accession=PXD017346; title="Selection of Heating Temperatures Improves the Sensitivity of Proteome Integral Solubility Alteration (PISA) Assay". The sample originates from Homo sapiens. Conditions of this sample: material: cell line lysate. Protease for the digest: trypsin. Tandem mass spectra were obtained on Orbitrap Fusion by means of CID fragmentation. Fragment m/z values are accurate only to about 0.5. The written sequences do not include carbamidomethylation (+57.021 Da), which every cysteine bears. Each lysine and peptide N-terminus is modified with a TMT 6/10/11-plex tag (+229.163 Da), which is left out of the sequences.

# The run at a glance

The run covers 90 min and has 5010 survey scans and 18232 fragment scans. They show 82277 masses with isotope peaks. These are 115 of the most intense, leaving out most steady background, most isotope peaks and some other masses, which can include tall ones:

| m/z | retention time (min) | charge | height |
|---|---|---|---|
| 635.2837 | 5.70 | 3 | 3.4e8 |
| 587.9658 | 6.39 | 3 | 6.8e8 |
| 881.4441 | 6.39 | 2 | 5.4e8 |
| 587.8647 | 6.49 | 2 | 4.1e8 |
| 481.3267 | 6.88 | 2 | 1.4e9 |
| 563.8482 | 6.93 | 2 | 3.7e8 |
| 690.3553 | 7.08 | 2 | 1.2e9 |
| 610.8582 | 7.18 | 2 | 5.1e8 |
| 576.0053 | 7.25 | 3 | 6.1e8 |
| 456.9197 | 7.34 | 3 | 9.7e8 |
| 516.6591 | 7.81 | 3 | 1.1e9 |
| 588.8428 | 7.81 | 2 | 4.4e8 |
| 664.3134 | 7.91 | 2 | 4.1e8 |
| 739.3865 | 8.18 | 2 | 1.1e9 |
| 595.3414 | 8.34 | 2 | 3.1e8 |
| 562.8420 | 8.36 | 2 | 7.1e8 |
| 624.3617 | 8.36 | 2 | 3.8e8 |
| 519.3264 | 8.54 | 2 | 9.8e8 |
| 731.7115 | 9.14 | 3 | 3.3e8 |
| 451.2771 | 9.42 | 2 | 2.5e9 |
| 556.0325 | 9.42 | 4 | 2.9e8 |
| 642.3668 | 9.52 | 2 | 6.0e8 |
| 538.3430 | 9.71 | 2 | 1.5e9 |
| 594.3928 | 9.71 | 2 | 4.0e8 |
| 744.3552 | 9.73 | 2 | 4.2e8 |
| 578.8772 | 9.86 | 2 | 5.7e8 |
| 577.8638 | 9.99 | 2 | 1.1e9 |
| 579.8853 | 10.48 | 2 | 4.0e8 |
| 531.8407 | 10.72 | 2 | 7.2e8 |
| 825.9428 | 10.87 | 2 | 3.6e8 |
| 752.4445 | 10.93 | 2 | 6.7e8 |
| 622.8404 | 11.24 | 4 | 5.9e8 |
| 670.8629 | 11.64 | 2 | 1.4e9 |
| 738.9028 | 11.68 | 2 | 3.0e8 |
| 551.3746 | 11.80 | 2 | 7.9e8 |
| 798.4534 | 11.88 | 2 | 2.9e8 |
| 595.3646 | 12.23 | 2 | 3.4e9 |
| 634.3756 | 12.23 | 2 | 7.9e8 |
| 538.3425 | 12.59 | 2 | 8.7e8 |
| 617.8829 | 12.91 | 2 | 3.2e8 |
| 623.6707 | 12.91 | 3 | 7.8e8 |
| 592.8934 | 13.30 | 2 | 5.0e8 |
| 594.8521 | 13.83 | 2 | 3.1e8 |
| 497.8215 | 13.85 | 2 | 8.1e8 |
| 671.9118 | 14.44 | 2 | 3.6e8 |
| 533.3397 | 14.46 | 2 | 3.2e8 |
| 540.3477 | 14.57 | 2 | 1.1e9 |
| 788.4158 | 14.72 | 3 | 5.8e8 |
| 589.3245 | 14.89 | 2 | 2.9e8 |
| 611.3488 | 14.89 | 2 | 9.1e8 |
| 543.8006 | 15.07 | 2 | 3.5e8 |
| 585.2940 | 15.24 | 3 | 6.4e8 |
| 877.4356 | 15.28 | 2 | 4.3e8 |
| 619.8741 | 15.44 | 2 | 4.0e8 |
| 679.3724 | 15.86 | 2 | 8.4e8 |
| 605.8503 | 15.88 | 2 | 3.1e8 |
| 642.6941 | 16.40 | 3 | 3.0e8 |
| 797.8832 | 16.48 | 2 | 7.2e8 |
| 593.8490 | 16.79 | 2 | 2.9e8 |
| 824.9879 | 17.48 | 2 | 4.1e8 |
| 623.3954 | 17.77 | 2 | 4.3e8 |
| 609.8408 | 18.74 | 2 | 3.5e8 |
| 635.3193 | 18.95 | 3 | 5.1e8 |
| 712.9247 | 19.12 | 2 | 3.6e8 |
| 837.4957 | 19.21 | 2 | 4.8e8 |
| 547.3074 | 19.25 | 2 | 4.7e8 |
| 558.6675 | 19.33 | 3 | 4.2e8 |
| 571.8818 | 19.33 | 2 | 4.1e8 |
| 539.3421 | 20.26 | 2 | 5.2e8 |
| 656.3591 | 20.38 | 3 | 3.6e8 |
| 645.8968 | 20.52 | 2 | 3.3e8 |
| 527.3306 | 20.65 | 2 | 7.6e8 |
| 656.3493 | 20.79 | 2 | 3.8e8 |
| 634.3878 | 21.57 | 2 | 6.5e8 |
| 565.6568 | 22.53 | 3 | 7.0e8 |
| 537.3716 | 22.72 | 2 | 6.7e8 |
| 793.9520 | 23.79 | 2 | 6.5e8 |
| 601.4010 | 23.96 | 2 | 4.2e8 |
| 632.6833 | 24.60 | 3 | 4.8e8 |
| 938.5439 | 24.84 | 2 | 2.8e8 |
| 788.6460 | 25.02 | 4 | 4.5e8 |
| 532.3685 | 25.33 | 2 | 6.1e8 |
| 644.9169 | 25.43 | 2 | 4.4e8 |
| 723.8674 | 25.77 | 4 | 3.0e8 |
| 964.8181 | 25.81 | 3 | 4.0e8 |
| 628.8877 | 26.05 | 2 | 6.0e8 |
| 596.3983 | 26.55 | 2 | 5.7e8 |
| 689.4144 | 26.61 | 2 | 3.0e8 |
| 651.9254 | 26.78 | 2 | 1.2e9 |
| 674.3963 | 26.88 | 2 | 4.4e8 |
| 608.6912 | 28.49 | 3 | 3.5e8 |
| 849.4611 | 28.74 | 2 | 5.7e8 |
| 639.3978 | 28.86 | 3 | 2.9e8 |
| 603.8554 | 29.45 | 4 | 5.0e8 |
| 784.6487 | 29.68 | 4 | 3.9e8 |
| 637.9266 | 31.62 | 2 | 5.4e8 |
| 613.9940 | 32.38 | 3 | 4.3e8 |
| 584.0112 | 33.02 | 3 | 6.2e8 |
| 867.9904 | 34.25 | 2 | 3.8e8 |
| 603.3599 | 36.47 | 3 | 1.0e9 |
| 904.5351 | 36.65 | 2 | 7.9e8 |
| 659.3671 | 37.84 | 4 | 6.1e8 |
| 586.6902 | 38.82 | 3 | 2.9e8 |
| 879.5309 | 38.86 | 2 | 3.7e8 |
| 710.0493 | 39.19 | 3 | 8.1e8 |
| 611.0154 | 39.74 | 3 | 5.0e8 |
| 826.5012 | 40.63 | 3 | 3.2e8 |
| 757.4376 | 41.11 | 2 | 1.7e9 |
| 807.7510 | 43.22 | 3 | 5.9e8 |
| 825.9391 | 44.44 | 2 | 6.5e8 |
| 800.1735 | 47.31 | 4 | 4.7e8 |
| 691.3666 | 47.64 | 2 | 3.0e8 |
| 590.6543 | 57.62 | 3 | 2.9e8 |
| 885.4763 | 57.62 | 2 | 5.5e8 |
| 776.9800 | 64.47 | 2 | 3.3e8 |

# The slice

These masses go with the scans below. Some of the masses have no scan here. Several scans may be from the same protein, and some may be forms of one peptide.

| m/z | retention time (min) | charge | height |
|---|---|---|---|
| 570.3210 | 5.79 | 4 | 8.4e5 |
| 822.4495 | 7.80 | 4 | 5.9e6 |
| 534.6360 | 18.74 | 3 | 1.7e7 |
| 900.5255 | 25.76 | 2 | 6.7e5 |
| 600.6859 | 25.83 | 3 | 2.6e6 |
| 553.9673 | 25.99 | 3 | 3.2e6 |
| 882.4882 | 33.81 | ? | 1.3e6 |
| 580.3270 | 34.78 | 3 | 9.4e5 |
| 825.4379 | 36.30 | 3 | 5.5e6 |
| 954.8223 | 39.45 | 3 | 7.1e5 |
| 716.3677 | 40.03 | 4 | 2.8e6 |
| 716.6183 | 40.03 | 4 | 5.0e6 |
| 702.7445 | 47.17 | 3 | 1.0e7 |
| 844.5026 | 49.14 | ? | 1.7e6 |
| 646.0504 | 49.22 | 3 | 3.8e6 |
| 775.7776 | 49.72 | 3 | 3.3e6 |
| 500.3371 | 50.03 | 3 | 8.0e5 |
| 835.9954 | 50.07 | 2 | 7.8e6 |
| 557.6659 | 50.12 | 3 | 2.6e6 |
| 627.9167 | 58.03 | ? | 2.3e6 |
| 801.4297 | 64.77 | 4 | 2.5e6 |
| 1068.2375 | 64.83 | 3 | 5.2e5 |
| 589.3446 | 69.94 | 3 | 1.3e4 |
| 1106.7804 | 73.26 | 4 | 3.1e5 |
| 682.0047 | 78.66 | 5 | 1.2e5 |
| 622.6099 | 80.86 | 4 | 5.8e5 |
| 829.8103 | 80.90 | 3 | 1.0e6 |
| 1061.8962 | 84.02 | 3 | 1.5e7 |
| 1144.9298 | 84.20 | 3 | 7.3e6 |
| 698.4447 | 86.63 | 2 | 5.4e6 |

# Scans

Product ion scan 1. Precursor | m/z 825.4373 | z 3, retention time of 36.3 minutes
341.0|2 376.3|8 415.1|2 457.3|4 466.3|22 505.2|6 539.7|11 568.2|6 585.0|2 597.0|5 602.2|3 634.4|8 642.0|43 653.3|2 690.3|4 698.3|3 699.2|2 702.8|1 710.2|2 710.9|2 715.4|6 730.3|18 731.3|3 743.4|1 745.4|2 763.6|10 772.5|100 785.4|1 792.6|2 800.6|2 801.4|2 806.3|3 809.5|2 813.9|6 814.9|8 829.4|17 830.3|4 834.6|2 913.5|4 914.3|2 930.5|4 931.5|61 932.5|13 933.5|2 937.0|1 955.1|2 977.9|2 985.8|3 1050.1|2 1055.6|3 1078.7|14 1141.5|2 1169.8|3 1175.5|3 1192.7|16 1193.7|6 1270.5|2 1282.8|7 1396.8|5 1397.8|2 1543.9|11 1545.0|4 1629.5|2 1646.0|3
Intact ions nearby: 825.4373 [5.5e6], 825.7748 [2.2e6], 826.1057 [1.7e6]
Peptide call: MLQQVPENINFPAEEEK
Probability: 99%
Close rivals: none
From: Isoleucine--tRNA ligase, cytoplasmic (IARS1, P41252)
Peak labels:
376.3	y1+
466.3	y6++
505.2	y2+
539.7	y7++
597.0	y8++
602.2	b3+
634.4	y3+
642.0	b9++
653.3	y9++
730.3	b4+
731.3	b4+ M+1
745.4	y4-H2O+
763.6	y4+ or b11-H2O++
772.5	b11++
814.9	y12-H2O++ or y12-NH3++
829.4	b5+
830.3	b5+ M+1
913.5	y6-H2O+
914.3	y6-H2O+ M+1
931.5	y6+
932.5	y6+ M+1
985.8	b15++
1050.1	b16++
1055.6	b7+
1078.7	y7+
1169.8	b8+
1192.7	y8+
1193.7	y8+ M+1
1282.8	b9+
1396.8	b10+
1397.8	b10+ M+1
1543.9	b11+
1545.0	b11+ M+1
1646.0	y12+

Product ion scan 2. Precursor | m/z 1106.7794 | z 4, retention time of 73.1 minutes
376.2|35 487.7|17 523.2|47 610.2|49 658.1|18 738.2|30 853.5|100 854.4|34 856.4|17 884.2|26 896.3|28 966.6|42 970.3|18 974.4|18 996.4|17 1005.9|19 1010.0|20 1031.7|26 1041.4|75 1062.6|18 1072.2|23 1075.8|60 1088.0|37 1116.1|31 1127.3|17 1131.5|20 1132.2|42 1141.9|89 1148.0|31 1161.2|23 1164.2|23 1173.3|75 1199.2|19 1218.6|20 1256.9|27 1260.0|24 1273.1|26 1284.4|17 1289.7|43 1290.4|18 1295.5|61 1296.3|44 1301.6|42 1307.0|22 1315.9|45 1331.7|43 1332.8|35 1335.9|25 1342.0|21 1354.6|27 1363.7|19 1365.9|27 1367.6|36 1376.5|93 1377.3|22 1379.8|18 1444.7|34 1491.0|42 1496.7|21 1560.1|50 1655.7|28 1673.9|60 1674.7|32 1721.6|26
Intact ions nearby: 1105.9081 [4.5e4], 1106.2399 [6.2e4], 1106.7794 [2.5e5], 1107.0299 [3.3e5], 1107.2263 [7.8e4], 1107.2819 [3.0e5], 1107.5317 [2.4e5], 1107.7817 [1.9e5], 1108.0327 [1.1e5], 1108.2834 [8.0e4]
Peptide call: EESN[Deamidated]GLNEDILDNPCNDAIANTLNEEETLLDQSFK
Probability: 65%
Close rivals: EESNGLN[Deamidated]EDILDNPCNDAIANTLNEEETLLDQSFK (confidence 15%); none of these (confidence 20%)
From: TIMELESS-interacting protein (TIPIN, Q9BVW5), if the peptide is right
Peak labels under the best match:
376.2	y1+
487.7	b7++
523.2	y2+
610.2	y3+
738.2	y4+
853.5	y5+
854.4	y5+ M+1
966.6	y6+
974.4	b7+
1041.4	y16++
1062.6	y7-NH3+
1116.1	b18++
1199.2	b20-H2O++
1218.6	b9+
1315.9	b22++
1331.7	b10+
1332.8	b10+ M+1
1376.5	y22++
1444.7	b11+
1491.0	y24++
1655.7	b13-H2O+

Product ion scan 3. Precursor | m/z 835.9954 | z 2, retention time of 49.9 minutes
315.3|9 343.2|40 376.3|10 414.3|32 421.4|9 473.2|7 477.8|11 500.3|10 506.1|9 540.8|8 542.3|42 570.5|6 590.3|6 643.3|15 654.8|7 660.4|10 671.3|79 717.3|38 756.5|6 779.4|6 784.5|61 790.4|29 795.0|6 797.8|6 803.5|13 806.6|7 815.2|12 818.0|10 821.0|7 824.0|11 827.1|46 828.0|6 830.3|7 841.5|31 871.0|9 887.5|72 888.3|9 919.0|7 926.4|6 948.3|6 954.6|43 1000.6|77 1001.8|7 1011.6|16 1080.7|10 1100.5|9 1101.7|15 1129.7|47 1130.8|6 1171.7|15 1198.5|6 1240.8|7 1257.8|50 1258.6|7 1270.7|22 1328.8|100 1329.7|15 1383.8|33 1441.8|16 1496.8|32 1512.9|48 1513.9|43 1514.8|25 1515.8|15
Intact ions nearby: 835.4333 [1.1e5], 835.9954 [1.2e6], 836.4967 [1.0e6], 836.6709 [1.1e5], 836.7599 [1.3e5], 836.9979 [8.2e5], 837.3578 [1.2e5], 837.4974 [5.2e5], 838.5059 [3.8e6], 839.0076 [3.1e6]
Peptide call: LAQELGLGCVLIR
Probability: 99%
Close rivals: none
From: Adenine phosphoribosyltransferase (APRT, P07741)
Peak labels:
315.3	a1+
343.2	b1+
414.3	b2+
500.3	y4+
542.3	b3+
643.3	y5-NH3+ or a4+
660.4	y5+
671.3	b4+
717.3	y6+
756.5	a5+
784.5	b5+
827.1	precursor-H2O++
841.5	b6+
887.5	y8+
888.3	y8+ M+1
954.6	b7+
1000.6	y9+
1011.6	b8+
1129.7	y10+
1130.8	y10+ M+1
1171.7	b9+
1257.8	y11+
1258.6	y11+ M+1
1270.7	b10+
1328.8	y12+
1329.7	y12+ M+1
1383.8	b11+
1496.8	b12+

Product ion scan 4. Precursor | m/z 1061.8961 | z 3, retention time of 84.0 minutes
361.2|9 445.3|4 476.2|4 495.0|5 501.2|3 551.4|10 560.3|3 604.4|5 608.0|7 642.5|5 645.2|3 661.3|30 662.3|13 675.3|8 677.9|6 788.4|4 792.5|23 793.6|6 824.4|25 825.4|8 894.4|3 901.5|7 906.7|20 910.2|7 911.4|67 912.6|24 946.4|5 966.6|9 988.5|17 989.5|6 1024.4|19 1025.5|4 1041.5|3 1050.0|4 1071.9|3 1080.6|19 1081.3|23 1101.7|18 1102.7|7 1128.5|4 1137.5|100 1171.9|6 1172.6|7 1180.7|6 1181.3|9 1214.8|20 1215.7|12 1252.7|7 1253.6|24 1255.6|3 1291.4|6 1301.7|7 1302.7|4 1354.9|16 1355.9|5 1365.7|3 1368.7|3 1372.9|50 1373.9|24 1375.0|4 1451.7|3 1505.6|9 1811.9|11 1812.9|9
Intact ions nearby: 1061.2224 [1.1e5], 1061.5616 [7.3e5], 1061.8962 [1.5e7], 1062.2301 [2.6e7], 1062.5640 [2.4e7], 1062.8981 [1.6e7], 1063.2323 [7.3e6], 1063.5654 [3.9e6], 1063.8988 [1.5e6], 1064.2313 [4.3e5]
Peptide call: VTASGFPVILSAPWYLDLISYGQDWR
Probability: 99%
Close rivals: none
From: Beta-hexosaminidase subunit beta (HEXB, P07686)
Peak labels:
361.2	y2+
476.2	y3+
501.2	b3+
551.4	b9++
604.4	y4+
661.3	y5+
662.3	y5+ M+1
792.5	b6+
793.6	b6+ M+1
824.4	y6+
825.4	y6+ M+1
894.4	y7-NH3+
906.7	y14++
910.2	b15++
911.4	y7+
966.6	b16++
988.5	b8+
989.5	b8+ M+1
1024.4	y8+
1025.5	y8+ M+1
1080.6	b18++
1101.7	b9+
1102.7	b9+ M+1
1137.5	y9+
1180.7	b20++
1214.8	b10+
1215.7	b10+ M+1
1252.7	y10+
1301.7	b11+
1302.7	b11+ M+1
1354.9	b23++ or b12-H2O+
1365.7	y11+
1368.7	y24-H2O++
1372.9	b12+
1373.9	b12+ M+1
1505.6	b25++
1811.9	y14+
1812.9	y14+ M+1

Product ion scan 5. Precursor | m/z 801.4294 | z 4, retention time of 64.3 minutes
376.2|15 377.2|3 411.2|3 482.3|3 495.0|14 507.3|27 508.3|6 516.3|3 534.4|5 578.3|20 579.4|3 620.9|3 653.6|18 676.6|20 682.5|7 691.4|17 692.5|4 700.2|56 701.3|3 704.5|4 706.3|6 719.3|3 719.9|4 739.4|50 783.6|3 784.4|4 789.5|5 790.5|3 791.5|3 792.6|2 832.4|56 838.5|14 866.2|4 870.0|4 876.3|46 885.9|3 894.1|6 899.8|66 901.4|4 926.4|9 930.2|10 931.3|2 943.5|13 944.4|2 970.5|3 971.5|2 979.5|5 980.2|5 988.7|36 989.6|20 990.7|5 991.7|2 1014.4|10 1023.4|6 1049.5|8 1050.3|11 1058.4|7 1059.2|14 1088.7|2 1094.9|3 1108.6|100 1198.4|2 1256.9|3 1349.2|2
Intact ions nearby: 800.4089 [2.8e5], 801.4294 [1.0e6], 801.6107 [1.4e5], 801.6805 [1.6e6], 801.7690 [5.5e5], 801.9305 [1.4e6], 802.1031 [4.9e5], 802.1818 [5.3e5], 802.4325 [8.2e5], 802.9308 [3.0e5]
Peptide call: VDIDDHTDLAIEYEVSAVPTVLAMK
Probability: 99%
Close rivals: none
From: Thioredoxin, mitochondrial (TXN2, Q99757)
Peak labels:
376.2	y1+
377.2	y1+ M+1
495.0	y7++
507.3	y2+
508.3	y2+ M+1
578.3	y3+
579.4	y3+ M+1
691.4	y4+
692.5	y4+ M+1
930.2	b14++
979.5	b15++
988.7	y7+
989.6	y7+ M+1
1014.4	b16-H2O++ or b16-NH3++
1058.4	b17++

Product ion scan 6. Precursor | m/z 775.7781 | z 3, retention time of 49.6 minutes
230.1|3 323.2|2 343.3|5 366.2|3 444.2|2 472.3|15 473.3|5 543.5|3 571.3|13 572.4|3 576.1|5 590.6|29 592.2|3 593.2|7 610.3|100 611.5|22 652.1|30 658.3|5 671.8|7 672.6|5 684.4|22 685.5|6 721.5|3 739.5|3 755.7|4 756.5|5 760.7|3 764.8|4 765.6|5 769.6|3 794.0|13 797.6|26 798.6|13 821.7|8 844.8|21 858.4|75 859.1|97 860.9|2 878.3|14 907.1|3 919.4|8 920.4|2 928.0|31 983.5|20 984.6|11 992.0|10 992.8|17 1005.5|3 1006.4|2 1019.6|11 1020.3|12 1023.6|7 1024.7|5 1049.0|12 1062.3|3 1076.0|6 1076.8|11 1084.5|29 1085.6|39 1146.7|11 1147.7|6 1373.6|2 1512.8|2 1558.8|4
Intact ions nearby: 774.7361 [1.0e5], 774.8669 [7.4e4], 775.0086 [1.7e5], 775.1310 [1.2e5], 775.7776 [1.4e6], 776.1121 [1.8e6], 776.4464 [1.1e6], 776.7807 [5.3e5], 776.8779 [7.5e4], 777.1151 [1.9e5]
Peptide call: LEVIIPERYPFEPPQIR
Probability: 99%
Close rivals: none
From: Ubiquitin-conjugating enzyme E2 T (UBE2T, Q9NPD8)
Peak labels:
343.3	b1+
444.2	a2+
472.3	b2+
473.3	b2+ M+1
543.5	a3+
571.3	b3+
572.4	b3+ M+1
590.6	b8++
593.2	y5-NH3+
610.3	y5+
611.5	y5+ M+1
652.1	y10++
671.8	b9++
684.4	b4+
685.5	b4+ M+1
721.5	y6-H2O+
739.5	y6+
764.8	y12++
794.0	b11++
797.6	b5+
798.6	b5+ M+1
858.4	b12++
878.3	y14++
907.1	b13++
928.0	y15++
983.5	y8+
984.6	y8+ M+1
992.0	y16++
1005.5	b7-H2O+
1006.4	b7-H2O+ M+1
1019.6	b15++
1023.6	b7+
1024.7	b7+ M+1
1076.0	b16++
1146.7	y9+
1147.7	y9+ M+1

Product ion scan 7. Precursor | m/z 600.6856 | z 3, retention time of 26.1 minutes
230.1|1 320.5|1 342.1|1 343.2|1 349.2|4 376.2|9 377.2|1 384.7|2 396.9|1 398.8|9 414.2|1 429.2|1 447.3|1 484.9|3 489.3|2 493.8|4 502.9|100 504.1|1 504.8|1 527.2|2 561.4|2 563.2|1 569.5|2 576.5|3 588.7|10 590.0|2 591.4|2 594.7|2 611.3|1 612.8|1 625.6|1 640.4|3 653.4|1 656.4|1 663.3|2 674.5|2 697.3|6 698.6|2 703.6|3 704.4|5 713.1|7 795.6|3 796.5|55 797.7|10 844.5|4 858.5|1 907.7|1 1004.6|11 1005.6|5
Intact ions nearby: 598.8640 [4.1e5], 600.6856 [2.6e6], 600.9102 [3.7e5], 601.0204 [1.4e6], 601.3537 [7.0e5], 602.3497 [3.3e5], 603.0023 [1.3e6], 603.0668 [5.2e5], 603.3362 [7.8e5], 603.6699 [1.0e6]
Peptide call: NPQAGVPPFSSLK
Probability: 99%
Close rivals: none
From: B-cell CLL/lymphoma 9-like protein (BCL9L, Q86UU0)
Peak labels:
376.2	y1+
377.2	y1+ M+1
398.8	b6++
489.3	y2+
493.8	y7-H2O++
502.9	y7++
576.5	y3+
640.4	b4+
663.3	y4+
697.3	b5+
713.1	b12++
796.5	b6+
797.7	b6+ M+1
1004.6	y7+
1005.6	y7+ M+1

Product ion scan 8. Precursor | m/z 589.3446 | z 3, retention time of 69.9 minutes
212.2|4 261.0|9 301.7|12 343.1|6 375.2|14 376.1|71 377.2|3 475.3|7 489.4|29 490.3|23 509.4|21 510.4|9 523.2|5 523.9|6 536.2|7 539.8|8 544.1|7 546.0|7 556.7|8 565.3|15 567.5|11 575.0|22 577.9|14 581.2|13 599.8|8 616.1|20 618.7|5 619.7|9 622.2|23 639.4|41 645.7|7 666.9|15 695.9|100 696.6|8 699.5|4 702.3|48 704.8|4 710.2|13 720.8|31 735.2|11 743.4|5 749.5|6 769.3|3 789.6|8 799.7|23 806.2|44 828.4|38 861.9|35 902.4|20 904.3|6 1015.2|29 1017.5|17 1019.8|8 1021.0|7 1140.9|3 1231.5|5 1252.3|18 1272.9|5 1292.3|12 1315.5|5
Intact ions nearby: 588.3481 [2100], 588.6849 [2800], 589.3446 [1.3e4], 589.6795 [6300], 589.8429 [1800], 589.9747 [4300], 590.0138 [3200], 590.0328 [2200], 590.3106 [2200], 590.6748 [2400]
Peptide call: IEGFLDIMEIK
Probability: 99%
Close rivals: none
From: 1-phosphatidylinositol 4,5-bisphosphate phosphodiesterase gamma-2 (PLCG2, P16885)
Peak labels:
343.1	b1+
375.2	y4++
376.1	y1+
377.2	y1+ M+1
489.4	y2+ or y6++
509.4	b7++
546.0	y7++
575.0	b8++
619.7	y8++
639.4	b9++
695.9	b10++
749.5	y4+
789.6	b5+
904.3	b6+
1017.5	b7+

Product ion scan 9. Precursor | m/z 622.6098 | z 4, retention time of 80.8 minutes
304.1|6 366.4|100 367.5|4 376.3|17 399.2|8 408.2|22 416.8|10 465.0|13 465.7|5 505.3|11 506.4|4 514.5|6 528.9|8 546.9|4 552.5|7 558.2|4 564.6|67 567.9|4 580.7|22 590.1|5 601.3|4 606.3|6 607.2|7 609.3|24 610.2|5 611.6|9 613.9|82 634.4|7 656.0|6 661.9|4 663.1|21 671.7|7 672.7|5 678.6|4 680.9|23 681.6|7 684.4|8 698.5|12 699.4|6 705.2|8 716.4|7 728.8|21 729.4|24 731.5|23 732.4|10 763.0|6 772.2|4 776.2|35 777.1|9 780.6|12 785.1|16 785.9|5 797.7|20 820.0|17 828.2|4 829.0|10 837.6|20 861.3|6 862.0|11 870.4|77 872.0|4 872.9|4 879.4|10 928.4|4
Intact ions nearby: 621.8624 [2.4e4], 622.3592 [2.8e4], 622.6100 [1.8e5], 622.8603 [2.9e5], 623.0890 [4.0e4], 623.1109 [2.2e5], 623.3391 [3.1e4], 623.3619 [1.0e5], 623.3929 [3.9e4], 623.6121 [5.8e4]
Peptide call: EVLLLMQALNTLSTPEEK
Probability: 99%
Close rivals: none
From: Gamma-taxilin (TXLNG, Q9NUQ3) (or a close relative)
Peak labels:
366.4	y4++
376.3	y1+
416.8	y5++
505.3	y2+
506.4	y2+ M+1
564.6	b8++
634.4	y3+
680.9	y10++
684.4	b4+
716.4	y11++
728.8	b11++
731.5	y4+
732.4	y4+ M+1
776.2	b12-H2O++
780.6	y12++
785.1	b12++
797.7	b5+
829.0	b13++
870.4	b14-H2O++
879.4	b14++

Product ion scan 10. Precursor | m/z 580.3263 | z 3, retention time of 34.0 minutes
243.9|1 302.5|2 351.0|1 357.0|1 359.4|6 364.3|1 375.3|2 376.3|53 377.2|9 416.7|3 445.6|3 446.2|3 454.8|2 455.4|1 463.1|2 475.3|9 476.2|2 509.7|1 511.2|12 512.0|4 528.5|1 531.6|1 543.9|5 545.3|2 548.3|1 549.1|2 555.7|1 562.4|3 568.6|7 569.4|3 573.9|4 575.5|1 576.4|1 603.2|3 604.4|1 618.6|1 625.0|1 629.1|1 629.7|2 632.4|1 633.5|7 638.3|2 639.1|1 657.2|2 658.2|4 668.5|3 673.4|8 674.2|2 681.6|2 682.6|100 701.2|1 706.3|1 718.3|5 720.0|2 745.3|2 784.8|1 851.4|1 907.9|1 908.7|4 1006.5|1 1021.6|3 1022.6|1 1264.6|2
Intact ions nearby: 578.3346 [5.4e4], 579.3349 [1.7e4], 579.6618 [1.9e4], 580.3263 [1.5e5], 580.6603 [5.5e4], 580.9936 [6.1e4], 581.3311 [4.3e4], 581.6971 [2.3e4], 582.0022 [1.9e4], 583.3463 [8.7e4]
Peptide call: EDALSYLDQVK
Probability: 99%
Close rivals: none
From: Paired amphipathic helix protein Sin3a (SIN3A, Q96ST3)
Peak labels:
376.3	y1+
377.2	y1+ M+1
445.6	b6-H2O++
475.3	y2+
476.2	y2+ M+1
511.2	b7++
568.6	b8++
603.2	y3+
633.5	y9++
658.2	b4+
673.4	b10-H2O++
682.6	b10++
718.3	y4+
745.3	b5+
1021.6	b7+
1022.6	b7+ M+1
1264.6	b9+

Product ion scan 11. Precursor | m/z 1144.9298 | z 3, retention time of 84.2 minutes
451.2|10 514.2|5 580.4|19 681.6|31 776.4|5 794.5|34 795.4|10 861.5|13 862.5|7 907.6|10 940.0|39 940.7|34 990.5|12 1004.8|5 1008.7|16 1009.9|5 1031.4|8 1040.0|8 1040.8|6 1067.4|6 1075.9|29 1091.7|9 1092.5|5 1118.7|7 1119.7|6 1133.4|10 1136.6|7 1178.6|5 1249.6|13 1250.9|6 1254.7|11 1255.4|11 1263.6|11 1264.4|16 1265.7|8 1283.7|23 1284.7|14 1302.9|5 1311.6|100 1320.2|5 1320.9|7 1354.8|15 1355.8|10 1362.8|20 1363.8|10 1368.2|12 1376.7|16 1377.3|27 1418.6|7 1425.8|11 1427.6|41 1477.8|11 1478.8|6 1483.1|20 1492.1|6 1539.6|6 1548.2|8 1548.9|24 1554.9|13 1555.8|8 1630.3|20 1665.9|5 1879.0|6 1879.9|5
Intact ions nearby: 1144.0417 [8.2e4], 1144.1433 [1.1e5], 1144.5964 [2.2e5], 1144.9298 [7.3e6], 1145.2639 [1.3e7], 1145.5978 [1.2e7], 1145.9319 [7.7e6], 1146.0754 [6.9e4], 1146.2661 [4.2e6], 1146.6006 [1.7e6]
Peptide call: NGLSFIETSALDSTNVEAAFQTILTEIYR
Probability: 99%
Close rivals: none
From: Ras-related protein Rab-11A (RAB11A, P62491)
Peak labels:
451.2	y3+
514.2	b3+
580.4	y4+
776.4	y6-H2O+
794.5	y6+
795.4	y6+ M+1
861.5	b6+
862.5	b6+ M+1
907.6	y7+
940.0	b16++
990.5	b7+
1004.8	b17++
1008.7	y8+
1009.9	y8+ M+1
1040.0	b18++
1075.9	b19++
1091.7	b8+
1118.7	y9-H2O+
1136.6	y9+
1178.6	b9+
1249.6	b10+
1254.7	b22-H2O++
1263.6	b22++
1265.7	y10-H2O+
1283.7	y10+
1284.7	y10+ M+1
1311.6	b23-H2O++ or b23-NH3++
1320.2	b23++
1354.8	y11+
1355.8	y11+ M+1
1362.8	b11+
1363.8	b11+ M+1
1368.2	b24-H2O++ or b24-NH3++
1376.7	b24++
1425.8	y12+
1427.6	b25++
1477.8	b12+
1478.8	b12+ M+1
1548.2	b27++
1554.9	y13+
1555.8	y13+ M+1
1630.3	b28++
1665.9	b14+
1879.0	b16+
1879.9	b16+ M+1

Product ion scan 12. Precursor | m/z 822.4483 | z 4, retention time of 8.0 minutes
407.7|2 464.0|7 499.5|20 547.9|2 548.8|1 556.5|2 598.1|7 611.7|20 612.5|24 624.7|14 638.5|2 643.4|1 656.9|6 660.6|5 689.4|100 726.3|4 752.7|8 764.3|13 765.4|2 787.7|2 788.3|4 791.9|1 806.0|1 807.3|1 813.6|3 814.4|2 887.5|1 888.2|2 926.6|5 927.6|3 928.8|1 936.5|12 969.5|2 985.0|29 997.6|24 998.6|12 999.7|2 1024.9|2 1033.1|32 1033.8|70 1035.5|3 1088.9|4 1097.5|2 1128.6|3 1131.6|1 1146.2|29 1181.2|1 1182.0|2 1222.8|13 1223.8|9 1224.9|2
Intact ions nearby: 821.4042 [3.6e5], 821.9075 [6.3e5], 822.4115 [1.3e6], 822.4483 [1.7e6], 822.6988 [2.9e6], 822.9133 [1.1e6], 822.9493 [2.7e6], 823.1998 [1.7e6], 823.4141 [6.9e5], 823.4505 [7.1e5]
Peptide call: RGAEGILAPQPPPPQQHQERPGAAAIGSAR
Probability: 90%
Close rivals: none
From: Ataxin-2-like protein (ATXN2L, Q8WWM7)
Peak labels:
464.0	b7++
499.5	b8++
547.9	b9++
611.7	b10++
624.7	y18+++
656.9	y19+++
660.6	b11++
689.4	y20+++
764.3	y22+++
813.6	b6+
926.6	b7+
927.6	b7+ M+1
936.5	y18++
985.0	y19++
997.6	b8+
998.6	b8+ M+1
1033.1	y20++
1222.8	b10+
1223.8	b10+ M+1

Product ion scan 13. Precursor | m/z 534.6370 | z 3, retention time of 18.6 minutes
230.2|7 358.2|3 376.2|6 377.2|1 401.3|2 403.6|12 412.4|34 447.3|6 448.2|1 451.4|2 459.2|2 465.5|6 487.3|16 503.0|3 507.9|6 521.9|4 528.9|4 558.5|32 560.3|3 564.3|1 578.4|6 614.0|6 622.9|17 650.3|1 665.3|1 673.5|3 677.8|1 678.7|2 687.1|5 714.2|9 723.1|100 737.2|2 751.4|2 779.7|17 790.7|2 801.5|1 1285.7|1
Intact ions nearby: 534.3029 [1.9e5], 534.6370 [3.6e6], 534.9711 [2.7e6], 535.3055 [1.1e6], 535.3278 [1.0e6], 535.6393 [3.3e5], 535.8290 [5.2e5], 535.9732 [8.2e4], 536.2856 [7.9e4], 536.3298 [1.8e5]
Peptide call: QEYEQLIAK, carrying a sodium ion in place of a proton (+21.982 Da) at an undetermined site
Probability: 90%
Close rivals: none
From: Keratin, type I cytoskeletal 9 (KRT9, P35527) (or a close relative), a common contaminant
Peak labels:
376.2	y1+
377.2	y1+ M+1
447.3	y2+
448.2	y2+ M+1
465.5	b5++
487.3	b2+
521.9	b6++
528.9	precursor-H2O+++
558.5	y7++
560.3	y3+
578.4	b7++
622.9	y8++
650.3	b3+
673.5	y4+

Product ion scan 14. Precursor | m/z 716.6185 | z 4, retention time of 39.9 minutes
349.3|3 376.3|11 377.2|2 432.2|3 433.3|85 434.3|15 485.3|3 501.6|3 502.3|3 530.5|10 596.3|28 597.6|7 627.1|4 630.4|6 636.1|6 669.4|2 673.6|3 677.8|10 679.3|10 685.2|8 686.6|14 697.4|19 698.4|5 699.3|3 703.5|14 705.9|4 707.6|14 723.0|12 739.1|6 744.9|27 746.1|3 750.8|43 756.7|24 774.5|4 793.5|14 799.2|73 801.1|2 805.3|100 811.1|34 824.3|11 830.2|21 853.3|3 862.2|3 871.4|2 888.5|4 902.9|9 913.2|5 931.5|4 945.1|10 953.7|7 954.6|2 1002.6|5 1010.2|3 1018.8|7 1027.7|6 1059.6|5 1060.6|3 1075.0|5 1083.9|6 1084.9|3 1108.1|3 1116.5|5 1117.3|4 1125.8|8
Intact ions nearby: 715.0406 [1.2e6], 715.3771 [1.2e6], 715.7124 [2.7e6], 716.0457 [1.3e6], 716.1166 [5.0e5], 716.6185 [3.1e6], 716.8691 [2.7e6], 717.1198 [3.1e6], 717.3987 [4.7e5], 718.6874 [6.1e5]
Peptide call: GVVSMANNGPNTN[Deamidated]GSQFFITYGK as its M+1 isotope
Probability: 60%
Close rivals: GVVSMANNGPN[Deamidated]TNGSQFFITYGK as its M+1 isotope (confidence 15%); GVVSMANN[Deamidated]GPNTNGSQFFITYGK as its M+1 isotope (confidence 10%); none of these (confidence 15%)
From: Peptidyl-prolyl cis-trans isomerase-like 3 (PPIL3, Q9H2H8)
Peak labels under the best match:
376.3	y1+
377.2	y1+ M+1
433.3	y2+
434.3	y2+ M+1
485.3	b3+
530.5	b9++
596.3	y3+
679.3	y4-H2O+
686.6	b12++
697.4	y4+
698.4	y4+ M+1
703.5	b5+
774.5	b6+
793.5	y5-NH3+
888.5	b7+
902.9	y14++
1002.6	b8+
1059.6	b9+
1060.6	b9+ M+1

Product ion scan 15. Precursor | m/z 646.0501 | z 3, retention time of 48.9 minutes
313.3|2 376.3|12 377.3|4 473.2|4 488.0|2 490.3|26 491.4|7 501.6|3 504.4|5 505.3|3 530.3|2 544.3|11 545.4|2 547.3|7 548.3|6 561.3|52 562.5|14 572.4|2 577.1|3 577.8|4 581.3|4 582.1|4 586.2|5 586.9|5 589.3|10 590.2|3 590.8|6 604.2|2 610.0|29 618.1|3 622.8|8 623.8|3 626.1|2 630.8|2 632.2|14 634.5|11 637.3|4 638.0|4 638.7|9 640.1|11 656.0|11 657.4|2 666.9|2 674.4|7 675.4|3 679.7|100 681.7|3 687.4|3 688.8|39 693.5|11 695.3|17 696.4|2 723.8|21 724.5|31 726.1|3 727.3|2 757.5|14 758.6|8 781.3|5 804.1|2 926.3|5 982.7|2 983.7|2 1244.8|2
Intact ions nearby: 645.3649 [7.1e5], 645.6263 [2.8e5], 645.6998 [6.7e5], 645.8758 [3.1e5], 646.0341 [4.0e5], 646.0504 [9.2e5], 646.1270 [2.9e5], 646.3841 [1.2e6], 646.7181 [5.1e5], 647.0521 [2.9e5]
Peptide call: IVTLTPFCTIANK
Probability: 99%
Close rivals: none
From: Intermembrane lipid transfer protein VPS13C (VPS13C, Q709C8)
Peak labels:
376.3	y1+
377.3	y1+ M+1
473.2	y2-NH3+
490.3	y2+
491.4	y2+ M+1
544.3	y3-NH3+
545.4	y3-NH3+ M+1
561.3	y3+
622.8	b9-H2O++
640.1	precursor-H2O+++
657.4	y4-NH3+
674.4	y4+
675.4	y4+ M+1
679.7	b10-H2O++
688.8	b10++
723.8	b11++
757.5	b5+
758.6	b5+ M+1

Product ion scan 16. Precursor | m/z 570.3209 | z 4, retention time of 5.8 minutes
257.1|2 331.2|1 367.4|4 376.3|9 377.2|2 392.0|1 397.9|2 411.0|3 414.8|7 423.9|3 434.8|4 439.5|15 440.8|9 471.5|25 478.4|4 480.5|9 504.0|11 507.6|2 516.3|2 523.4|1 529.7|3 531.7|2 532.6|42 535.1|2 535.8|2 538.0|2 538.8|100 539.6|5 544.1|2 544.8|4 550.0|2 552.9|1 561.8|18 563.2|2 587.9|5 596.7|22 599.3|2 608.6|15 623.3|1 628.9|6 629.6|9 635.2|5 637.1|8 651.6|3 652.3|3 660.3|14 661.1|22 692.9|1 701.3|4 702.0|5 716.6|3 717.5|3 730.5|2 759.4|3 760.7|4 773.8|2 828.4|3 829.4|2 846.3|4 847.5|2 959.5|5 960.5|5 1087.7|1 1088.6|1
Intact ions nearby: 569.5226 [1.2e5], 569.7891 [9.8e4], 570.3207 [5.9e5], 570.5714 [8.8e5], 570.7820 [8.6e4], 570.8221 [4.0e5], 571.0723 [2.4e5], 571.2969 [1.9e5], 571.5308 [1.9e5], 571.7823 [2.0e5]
Peptide call: TGGADQSLQQGEGSKK
Probability: 99%
Close rivals: none
From: Signal recognition particle 19 kDa protein (SRP19, P09132)
Peak labels:
367.4	y2++
376.3	y1+
377.2	y1+ M+1
411.0	y3++
439.5	y4++
440.8	y8+++
471.5	b8-H2O++
480.5	b8++
504.0	y5++
532.6	y6++
596.7	y7++
608.6	b10++
637.1	b11++
660.3	y8++
701.3	b12++
759.4	b6+
760.7	y10++
828.4	b7-H2O+
829.4	b7-H2O+ M+1
846.3	b7+
847.5	b7+ M+1
959.5	b8+

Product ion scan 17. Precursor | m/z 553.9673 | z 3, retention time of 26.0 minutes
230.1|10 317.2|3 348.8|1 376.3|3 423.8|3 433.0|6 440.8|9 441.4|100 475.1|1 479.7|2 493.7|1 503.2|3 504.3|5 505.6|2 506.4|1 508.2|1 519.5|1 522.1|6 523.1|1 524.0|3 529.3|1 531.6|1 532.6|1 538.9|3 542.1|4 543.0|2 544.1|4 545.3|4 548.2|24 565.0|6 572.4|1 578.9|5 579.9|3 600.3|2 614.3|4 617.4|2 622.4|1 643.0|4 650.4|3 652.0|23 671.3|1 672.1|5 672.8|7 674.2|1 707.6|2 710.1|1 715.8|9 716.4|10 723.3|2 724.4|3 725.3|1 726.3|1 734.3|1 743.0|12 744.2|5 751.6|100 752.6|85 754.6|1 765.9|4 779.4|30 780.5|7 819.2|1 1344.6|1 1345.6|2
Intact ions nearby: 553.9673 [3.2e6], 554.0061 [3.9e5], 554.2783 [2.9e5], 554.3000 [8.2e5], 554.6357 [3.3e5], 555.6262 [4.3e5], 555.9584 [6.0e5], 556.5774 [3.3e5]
Peptide call: unassigned

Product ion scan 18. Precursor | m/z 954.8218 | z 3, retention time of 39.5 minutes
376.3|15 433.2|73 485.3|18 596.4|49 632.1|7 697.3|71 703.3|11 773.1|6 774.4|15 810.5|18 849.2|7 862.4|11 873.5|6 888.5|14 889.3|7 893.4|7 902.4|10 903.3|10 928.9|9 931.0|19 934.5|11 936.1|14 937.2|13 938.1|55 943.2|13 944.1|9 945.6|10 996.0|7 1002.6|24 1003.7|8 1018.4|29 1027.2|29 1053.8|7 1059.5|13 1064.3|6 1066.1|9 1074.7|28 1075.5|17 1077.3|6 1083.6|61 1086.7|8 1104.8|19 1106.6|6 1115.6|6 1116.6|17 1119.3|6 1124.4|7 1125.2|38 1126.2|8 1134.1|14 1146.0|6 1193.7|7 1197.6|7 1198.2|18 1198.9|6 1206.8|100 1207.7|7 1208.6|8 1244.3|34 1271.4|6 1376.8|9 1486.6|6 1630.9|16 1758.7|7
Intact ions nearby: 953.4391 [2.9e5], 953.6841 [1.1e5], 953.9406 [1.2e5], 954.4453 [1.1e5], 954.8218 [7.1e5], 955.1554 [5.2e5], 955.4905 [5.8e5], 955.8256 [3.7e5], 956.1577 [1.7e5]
Peptide call: GVVSMANNGPNTN[Deamidated]GSQFFITYGK
Probability: 70%
Close rivals: GVVSMANNGPN[Deamidated]TNGSQFFITYGK (confidence 25%)
From: Peptidyl-prolyl cis-trans isomerase-like 3 (PPIL3, Q9H2H8)
Peak labels under the best match:
376.3	y1+
433.2	y2+
485.3	b3+
596.4	y3+
697.3	y4+
703.3	b5+
774.4	b6+
810.5	y5+
888.5	b7+
893.4	y14-H2O++
902.4	y14++
931.0	y15++
1002.6	b8+
1003.7	b8+ M+1
1018.4	b18-H2O++ or b18-NH3++
1027.2	b18++
1059.5	b9+
1074.7	b19-H2O++
1083.6	b19++
1086.7	y7-H2O+
1104.8	y7+
1125.2	b20-H2O++
1134.1	b20++
1146.0	y19++
1206.8	b21-H2O++
1244.3	b22++
1376.8	y10+
1486.6	b13+
1758.7	b16+

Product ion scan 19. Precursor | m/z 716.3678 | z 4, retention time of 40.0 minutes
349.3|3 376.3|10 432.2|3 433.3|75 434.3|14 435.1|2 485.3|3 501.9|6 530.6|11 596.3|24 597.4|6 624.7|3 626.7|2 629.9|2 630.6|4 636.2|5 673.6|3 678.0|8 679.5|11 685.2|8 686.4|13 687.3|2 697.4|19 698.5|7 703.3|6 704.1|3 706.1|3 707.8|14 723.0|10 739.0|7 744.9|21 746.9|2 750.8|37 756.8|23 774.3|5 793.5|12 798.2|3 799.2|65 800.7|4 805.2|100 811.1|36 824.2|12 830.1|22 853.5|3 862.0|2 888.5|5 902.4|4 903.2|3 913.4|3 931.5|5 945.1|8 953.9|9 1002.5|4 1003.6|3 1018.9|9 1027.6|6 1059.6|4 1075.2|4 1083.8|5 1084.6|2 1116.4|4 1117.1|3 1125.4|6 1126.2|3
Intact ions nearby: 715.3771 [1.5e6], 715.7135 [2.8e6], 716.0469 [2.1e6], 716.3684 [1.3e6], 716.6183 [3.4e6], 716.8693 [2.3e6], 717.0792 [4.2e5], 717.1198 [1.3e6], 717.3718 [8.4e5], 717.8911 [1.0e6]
Peptide call: GVVSMANNGPNTN[Deamidated]GSQFFITYGK
Probability: 75%
Close rivals: GVVSMANNGPN[Deamidated]TNGSQFFITYGK (confidence 10%); none of these (confidence 15%)
From: Peptidyl-prolyl cis-trans isomerase-like 3 (PPIL3, Q9H2H8), if the peptide is right
Peak labels under the best match:
376.3	y1+
433.3	y2+
434.3	y2+ M+1
485.3	b3+
596.3	y3+
597.4	y3+ M+1
679.5	y4-H2O+
686.4	b12++
697.4	y4+
698.5	y4+ M+1
703.3	b5+
704.1	b5+ M+1
774.3	b6+
793.5	y5-NH3+
888.5	b7+
902.4	y14++
953.9	b17++
1002.5	b8+
1003.6	b8+ M+1
1059.6	b9+

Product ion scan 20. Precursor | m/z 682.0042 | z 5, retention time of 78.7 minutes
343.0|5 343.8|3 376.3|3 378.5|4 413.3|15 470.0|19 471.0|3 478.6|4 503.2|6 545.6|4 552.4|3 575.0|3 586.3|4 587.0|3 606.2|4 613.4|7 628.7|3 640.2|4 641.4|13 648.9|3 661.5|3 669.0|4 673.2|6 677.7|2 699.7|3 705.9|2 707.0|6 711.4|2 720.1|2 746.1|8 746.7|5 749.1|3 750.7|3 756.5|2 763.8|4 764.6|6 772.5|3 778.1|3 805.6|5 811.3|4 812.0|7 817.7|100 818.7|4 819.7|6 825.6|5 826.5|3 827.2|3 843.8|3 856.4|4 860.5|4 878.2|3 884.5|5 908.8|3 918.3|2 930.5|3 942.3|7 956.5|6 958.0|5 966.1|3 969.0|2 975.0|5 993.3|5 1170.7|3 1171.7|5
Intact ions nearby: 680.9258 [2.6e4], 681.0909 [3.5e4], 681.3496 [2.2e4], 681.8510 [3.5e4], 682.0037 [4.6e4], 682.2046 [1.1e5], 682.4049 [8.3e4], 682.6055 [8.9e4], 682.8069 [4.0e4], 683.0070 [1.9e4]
Peptide call: TILQASLPQNDIEILKPVNMLLSIQR
Probability: 90%
Close rivals: none
From: Intermembrane lipid transfer protein VPS13C (VPS13C, Q709C8)
Peak labels:
413.3	b6-H2O++
470.0	b7-H2O++
503.2	y4+
756.5	b5+
817.7	y19+++ or b13-H2O++
860.5	y7+
1170.7	y10+

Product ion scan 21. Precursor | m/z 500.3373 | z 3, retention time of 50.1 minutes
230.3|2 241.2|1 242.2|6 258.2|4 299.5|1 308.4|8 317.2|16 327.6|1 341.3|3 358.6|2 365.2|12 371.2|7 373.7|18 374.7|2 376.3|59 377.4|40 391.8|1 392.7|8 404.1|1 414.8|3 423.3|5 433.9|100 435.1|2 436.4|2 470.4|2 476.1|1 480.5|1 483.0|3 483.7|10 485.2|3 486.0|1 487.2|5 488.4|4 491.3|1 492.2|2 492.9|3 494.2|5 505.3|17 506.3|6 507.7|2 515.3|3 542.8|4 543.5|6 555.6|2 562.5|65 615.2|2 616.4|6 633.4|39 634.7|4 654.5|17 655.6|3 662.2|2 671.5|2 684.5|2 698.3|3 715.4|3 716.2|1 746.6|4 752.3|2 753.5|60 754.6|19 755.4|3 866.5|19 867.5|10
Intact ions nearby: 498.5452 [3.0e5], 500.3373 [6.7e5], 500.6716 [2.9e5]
Peptide call: ILVVVLQEK
Probability: 99%
Close rivals: none
From: BCAS3 microtubule associated cell migration factor (BCAS3, Q9H6U6)
Peak labels:
317.2	y3++
365.2	y4-NH3++ or y4-H2O++
373.7	y4++
376.3	y1+
423.3	y5++
433.9	b6++
505.3	y2+
506.3	y2+ M+1
562.5	b8++
616.4	y3-NH3+
633.4	y3+
654.5	b4+
655.6	b4+ M+1
746.6	y4+
753.5	b5+
754.6	b5+ M+1
866.5	b6+
867.5	b6+ M+1

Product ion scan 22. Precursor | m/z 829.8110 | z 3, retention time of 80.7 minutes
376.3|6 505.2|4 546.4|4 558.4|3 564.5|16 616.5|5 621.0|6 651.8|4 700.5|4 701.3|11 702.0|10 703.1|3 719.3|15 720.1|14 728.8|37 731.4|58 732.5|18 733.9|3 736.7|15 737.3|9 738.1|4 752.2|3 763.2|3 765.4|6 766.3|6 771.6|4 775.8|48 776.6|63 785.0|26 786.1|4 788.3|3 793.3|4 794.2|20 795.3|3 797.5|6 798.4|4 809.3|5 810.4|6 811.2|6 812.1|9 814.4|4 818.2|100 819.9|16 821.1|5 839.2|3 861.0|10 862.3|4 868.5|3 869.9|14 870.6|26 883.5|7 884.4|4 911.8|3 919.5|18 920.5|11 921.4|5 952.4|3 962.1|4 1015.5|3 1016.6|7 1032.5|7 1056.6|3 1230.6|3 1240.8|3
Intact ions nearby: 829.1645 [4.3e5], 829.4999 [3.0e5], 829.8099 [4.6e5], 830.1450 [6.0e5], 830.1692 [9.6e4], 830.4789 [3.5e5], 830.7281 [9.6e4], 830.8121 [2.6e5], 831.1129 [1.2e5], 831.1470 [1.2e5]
The same neutral mass as scan 9, in a different charge state and at about the same time. Shared peaks include scan 9's b5+, b8++, b11++, b12++, y1+, y2+ and y4+.
Peptide call: EVLLLMQALNTLSTPEEK
Probability: 90%
Close rivals: none
From: Gamma-taxilin (TXLNG, Q9NUQ3) (or a close relative)
Peak labels:
376.3	y1+
505.2	y2+
564.5	b8++
621.0	b9++
719.3	b11-H2O++
728.8	b11++
731.4	y4+
732.5	y4+ M+1
775.8	b12-H2O++
785.0	b12++
797.5	b5+
798.4	b5+ M+1
814.4	y5-H2O+
819.9	b13-H2O++ or b13-NH3++
869.9	b14-H2O++
919.5	y6+
920.5	y6+ M+1
1032.5	y7+
1240.8	b9+

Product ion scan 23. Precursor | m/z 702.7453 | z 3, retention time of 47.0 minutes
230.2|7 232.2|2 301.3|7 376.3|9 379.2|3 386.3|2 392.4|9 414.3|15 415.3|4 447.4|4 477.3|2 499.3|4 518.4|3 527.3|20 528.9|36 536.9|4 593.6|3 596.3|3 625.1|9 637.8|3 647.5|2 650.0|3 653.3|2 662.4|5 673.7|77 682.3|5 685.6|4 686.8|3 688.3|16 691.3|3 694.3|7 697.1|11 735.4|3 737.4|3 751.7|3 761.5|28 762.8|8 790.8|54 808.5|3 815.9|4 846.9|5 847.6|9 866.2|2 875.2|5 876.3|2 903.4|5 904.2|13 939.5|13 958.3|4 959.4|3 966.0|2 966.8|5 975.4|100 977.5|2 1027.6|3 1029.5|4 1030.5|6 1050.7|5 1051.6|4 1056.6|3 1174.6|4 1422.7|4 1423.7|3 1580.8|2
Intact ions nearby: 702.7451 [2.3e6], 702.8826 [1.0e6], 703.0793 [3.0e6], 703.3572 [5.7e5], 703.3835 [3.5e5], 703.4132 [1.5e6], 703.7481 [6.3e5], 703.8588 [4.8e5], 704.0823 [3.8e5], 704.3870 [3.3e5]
Peptide call: not identified

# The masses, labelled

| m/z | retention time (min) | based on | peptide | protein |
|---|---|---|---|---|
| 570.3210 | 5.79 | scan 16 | TGGADQSLQQGEGSKK | SRP19 |
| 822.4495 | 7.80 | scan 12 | RGAEGILAPQPPPPQQHQERPGAAAIGSAR | ATXN2L |
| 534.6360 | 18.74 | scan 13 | QEYEQLIAK + a sodium ion in place of a proton (+21.982 Da) (site open) | KRT9 (or a close relative), a contaminant |
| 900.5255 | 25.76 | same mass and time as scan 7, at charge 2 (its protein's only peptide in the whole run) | NPQAGVPPFSSLK | BCL9L (rests on one peptide) |
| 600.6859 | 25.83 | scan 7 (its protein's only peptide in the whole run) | NPQAGVPPFSSLK | BCL9L (rests on one peptide) |
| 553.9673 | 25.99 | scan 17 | no label | - |
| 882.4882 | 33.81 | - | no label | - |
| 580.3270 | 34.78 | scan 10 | EDALSYLDQVK | SIN3A |
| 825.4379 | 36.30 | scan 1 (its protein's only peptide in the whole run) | MLQQVPENINFPAEEEK | IARS1 (rests on one peptide) |
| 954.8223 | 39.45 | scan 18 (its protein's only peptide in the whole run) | GVVSMANNGPNTN[Deamidated]GSQFFITYGK (site uncertain) | PPIL3 (rests on one peptide) |
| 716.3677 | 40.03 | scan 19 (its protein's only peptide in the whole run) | GVVSMANNGPNTN[Deamidated]GSQFFITYGK (uncertain) | PPIL3, if the peptide is right (rests on one peptide) |
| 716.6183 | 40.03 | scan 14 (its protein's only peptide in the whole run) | GVVSMANNGPNTN[Deamidated]GSQFFITYGK as its M+1 isotope (uncertain) | PPIL3 (rests on one peptide) |
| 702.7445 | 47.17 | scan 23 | no label | - |
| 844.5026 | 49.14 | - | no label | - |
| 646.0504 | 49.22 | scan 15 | IVTLTPFCTIANK | VPS13C |
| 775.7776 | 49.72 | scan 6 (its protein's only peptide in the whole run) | LEVIIPERYPFEPPQIR | UBE2T (rests on one peptide) |
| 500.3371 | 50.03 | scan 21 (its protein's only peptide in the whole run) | ILVVVLQEK | BCAS3 (rests on one peptide) |
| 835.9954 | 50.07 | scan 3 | LAQELGLGCVLIR | APRT |
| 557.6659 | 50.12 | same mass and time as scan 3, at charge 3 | LAQELGLGCVLIR | APRT |
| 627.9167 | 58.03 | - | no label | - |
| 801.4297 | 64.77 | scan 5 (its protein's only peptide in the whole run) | VDIDDHTDLAIEYEVSAVPTVLAMK | TXN2 (rests on one peptide) |
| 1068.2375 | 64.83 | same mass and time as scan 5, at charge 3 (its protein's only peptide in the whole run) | VDIDDHTDLAIEYEVSAVPTVLAMK | TXN2 (rests on one peptide) |
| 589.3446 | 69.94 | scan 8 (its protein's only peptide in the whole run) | IEGFLDIMEIK | PLCG2 (rests on one peptide) |
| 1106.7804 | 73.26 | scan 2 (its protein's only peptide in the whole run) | EESN[Deamidated]GLNEDILDNPCNDAIANTLNEEETLLDQSFK (uncertain) | TIPIN, if the peptide is right (rests on one peptide) |
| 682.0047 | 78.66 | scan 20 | TILQASLPQNDIEILKPVNMLLSIQR | VPS13C |
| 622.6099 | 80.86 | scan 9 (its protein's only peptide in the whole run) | EVLLLMQALNTLSTPEEK | TXLNG (or a close relative) (rests on one peptide) |
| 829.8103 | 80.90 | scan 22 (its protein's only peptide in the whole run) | EVLLLMQALNTLSTPEEK | TXLNG (or a close relative) (rests on one peptide) |
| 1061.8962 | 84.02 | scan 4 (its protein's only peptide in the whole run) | VTASGFPVILSAPWYLDLISYGQDWR | HEXB (rests on one peptide) |
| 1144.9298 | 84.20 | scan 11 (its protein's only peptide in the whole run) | NGLSFIETSALDSTNVEAAFQTILTEIYR | RAB11A (rests on one peptide) |
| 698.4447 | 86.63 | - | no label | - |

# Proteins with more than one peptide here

- Scans 15 and 20: 2 peptides of Intermembrane lipid transfer protein VPS13C (VPS13C, Q709C8). These scans cover residues 1819-1844 and 2865-2877 of its 3753 residues.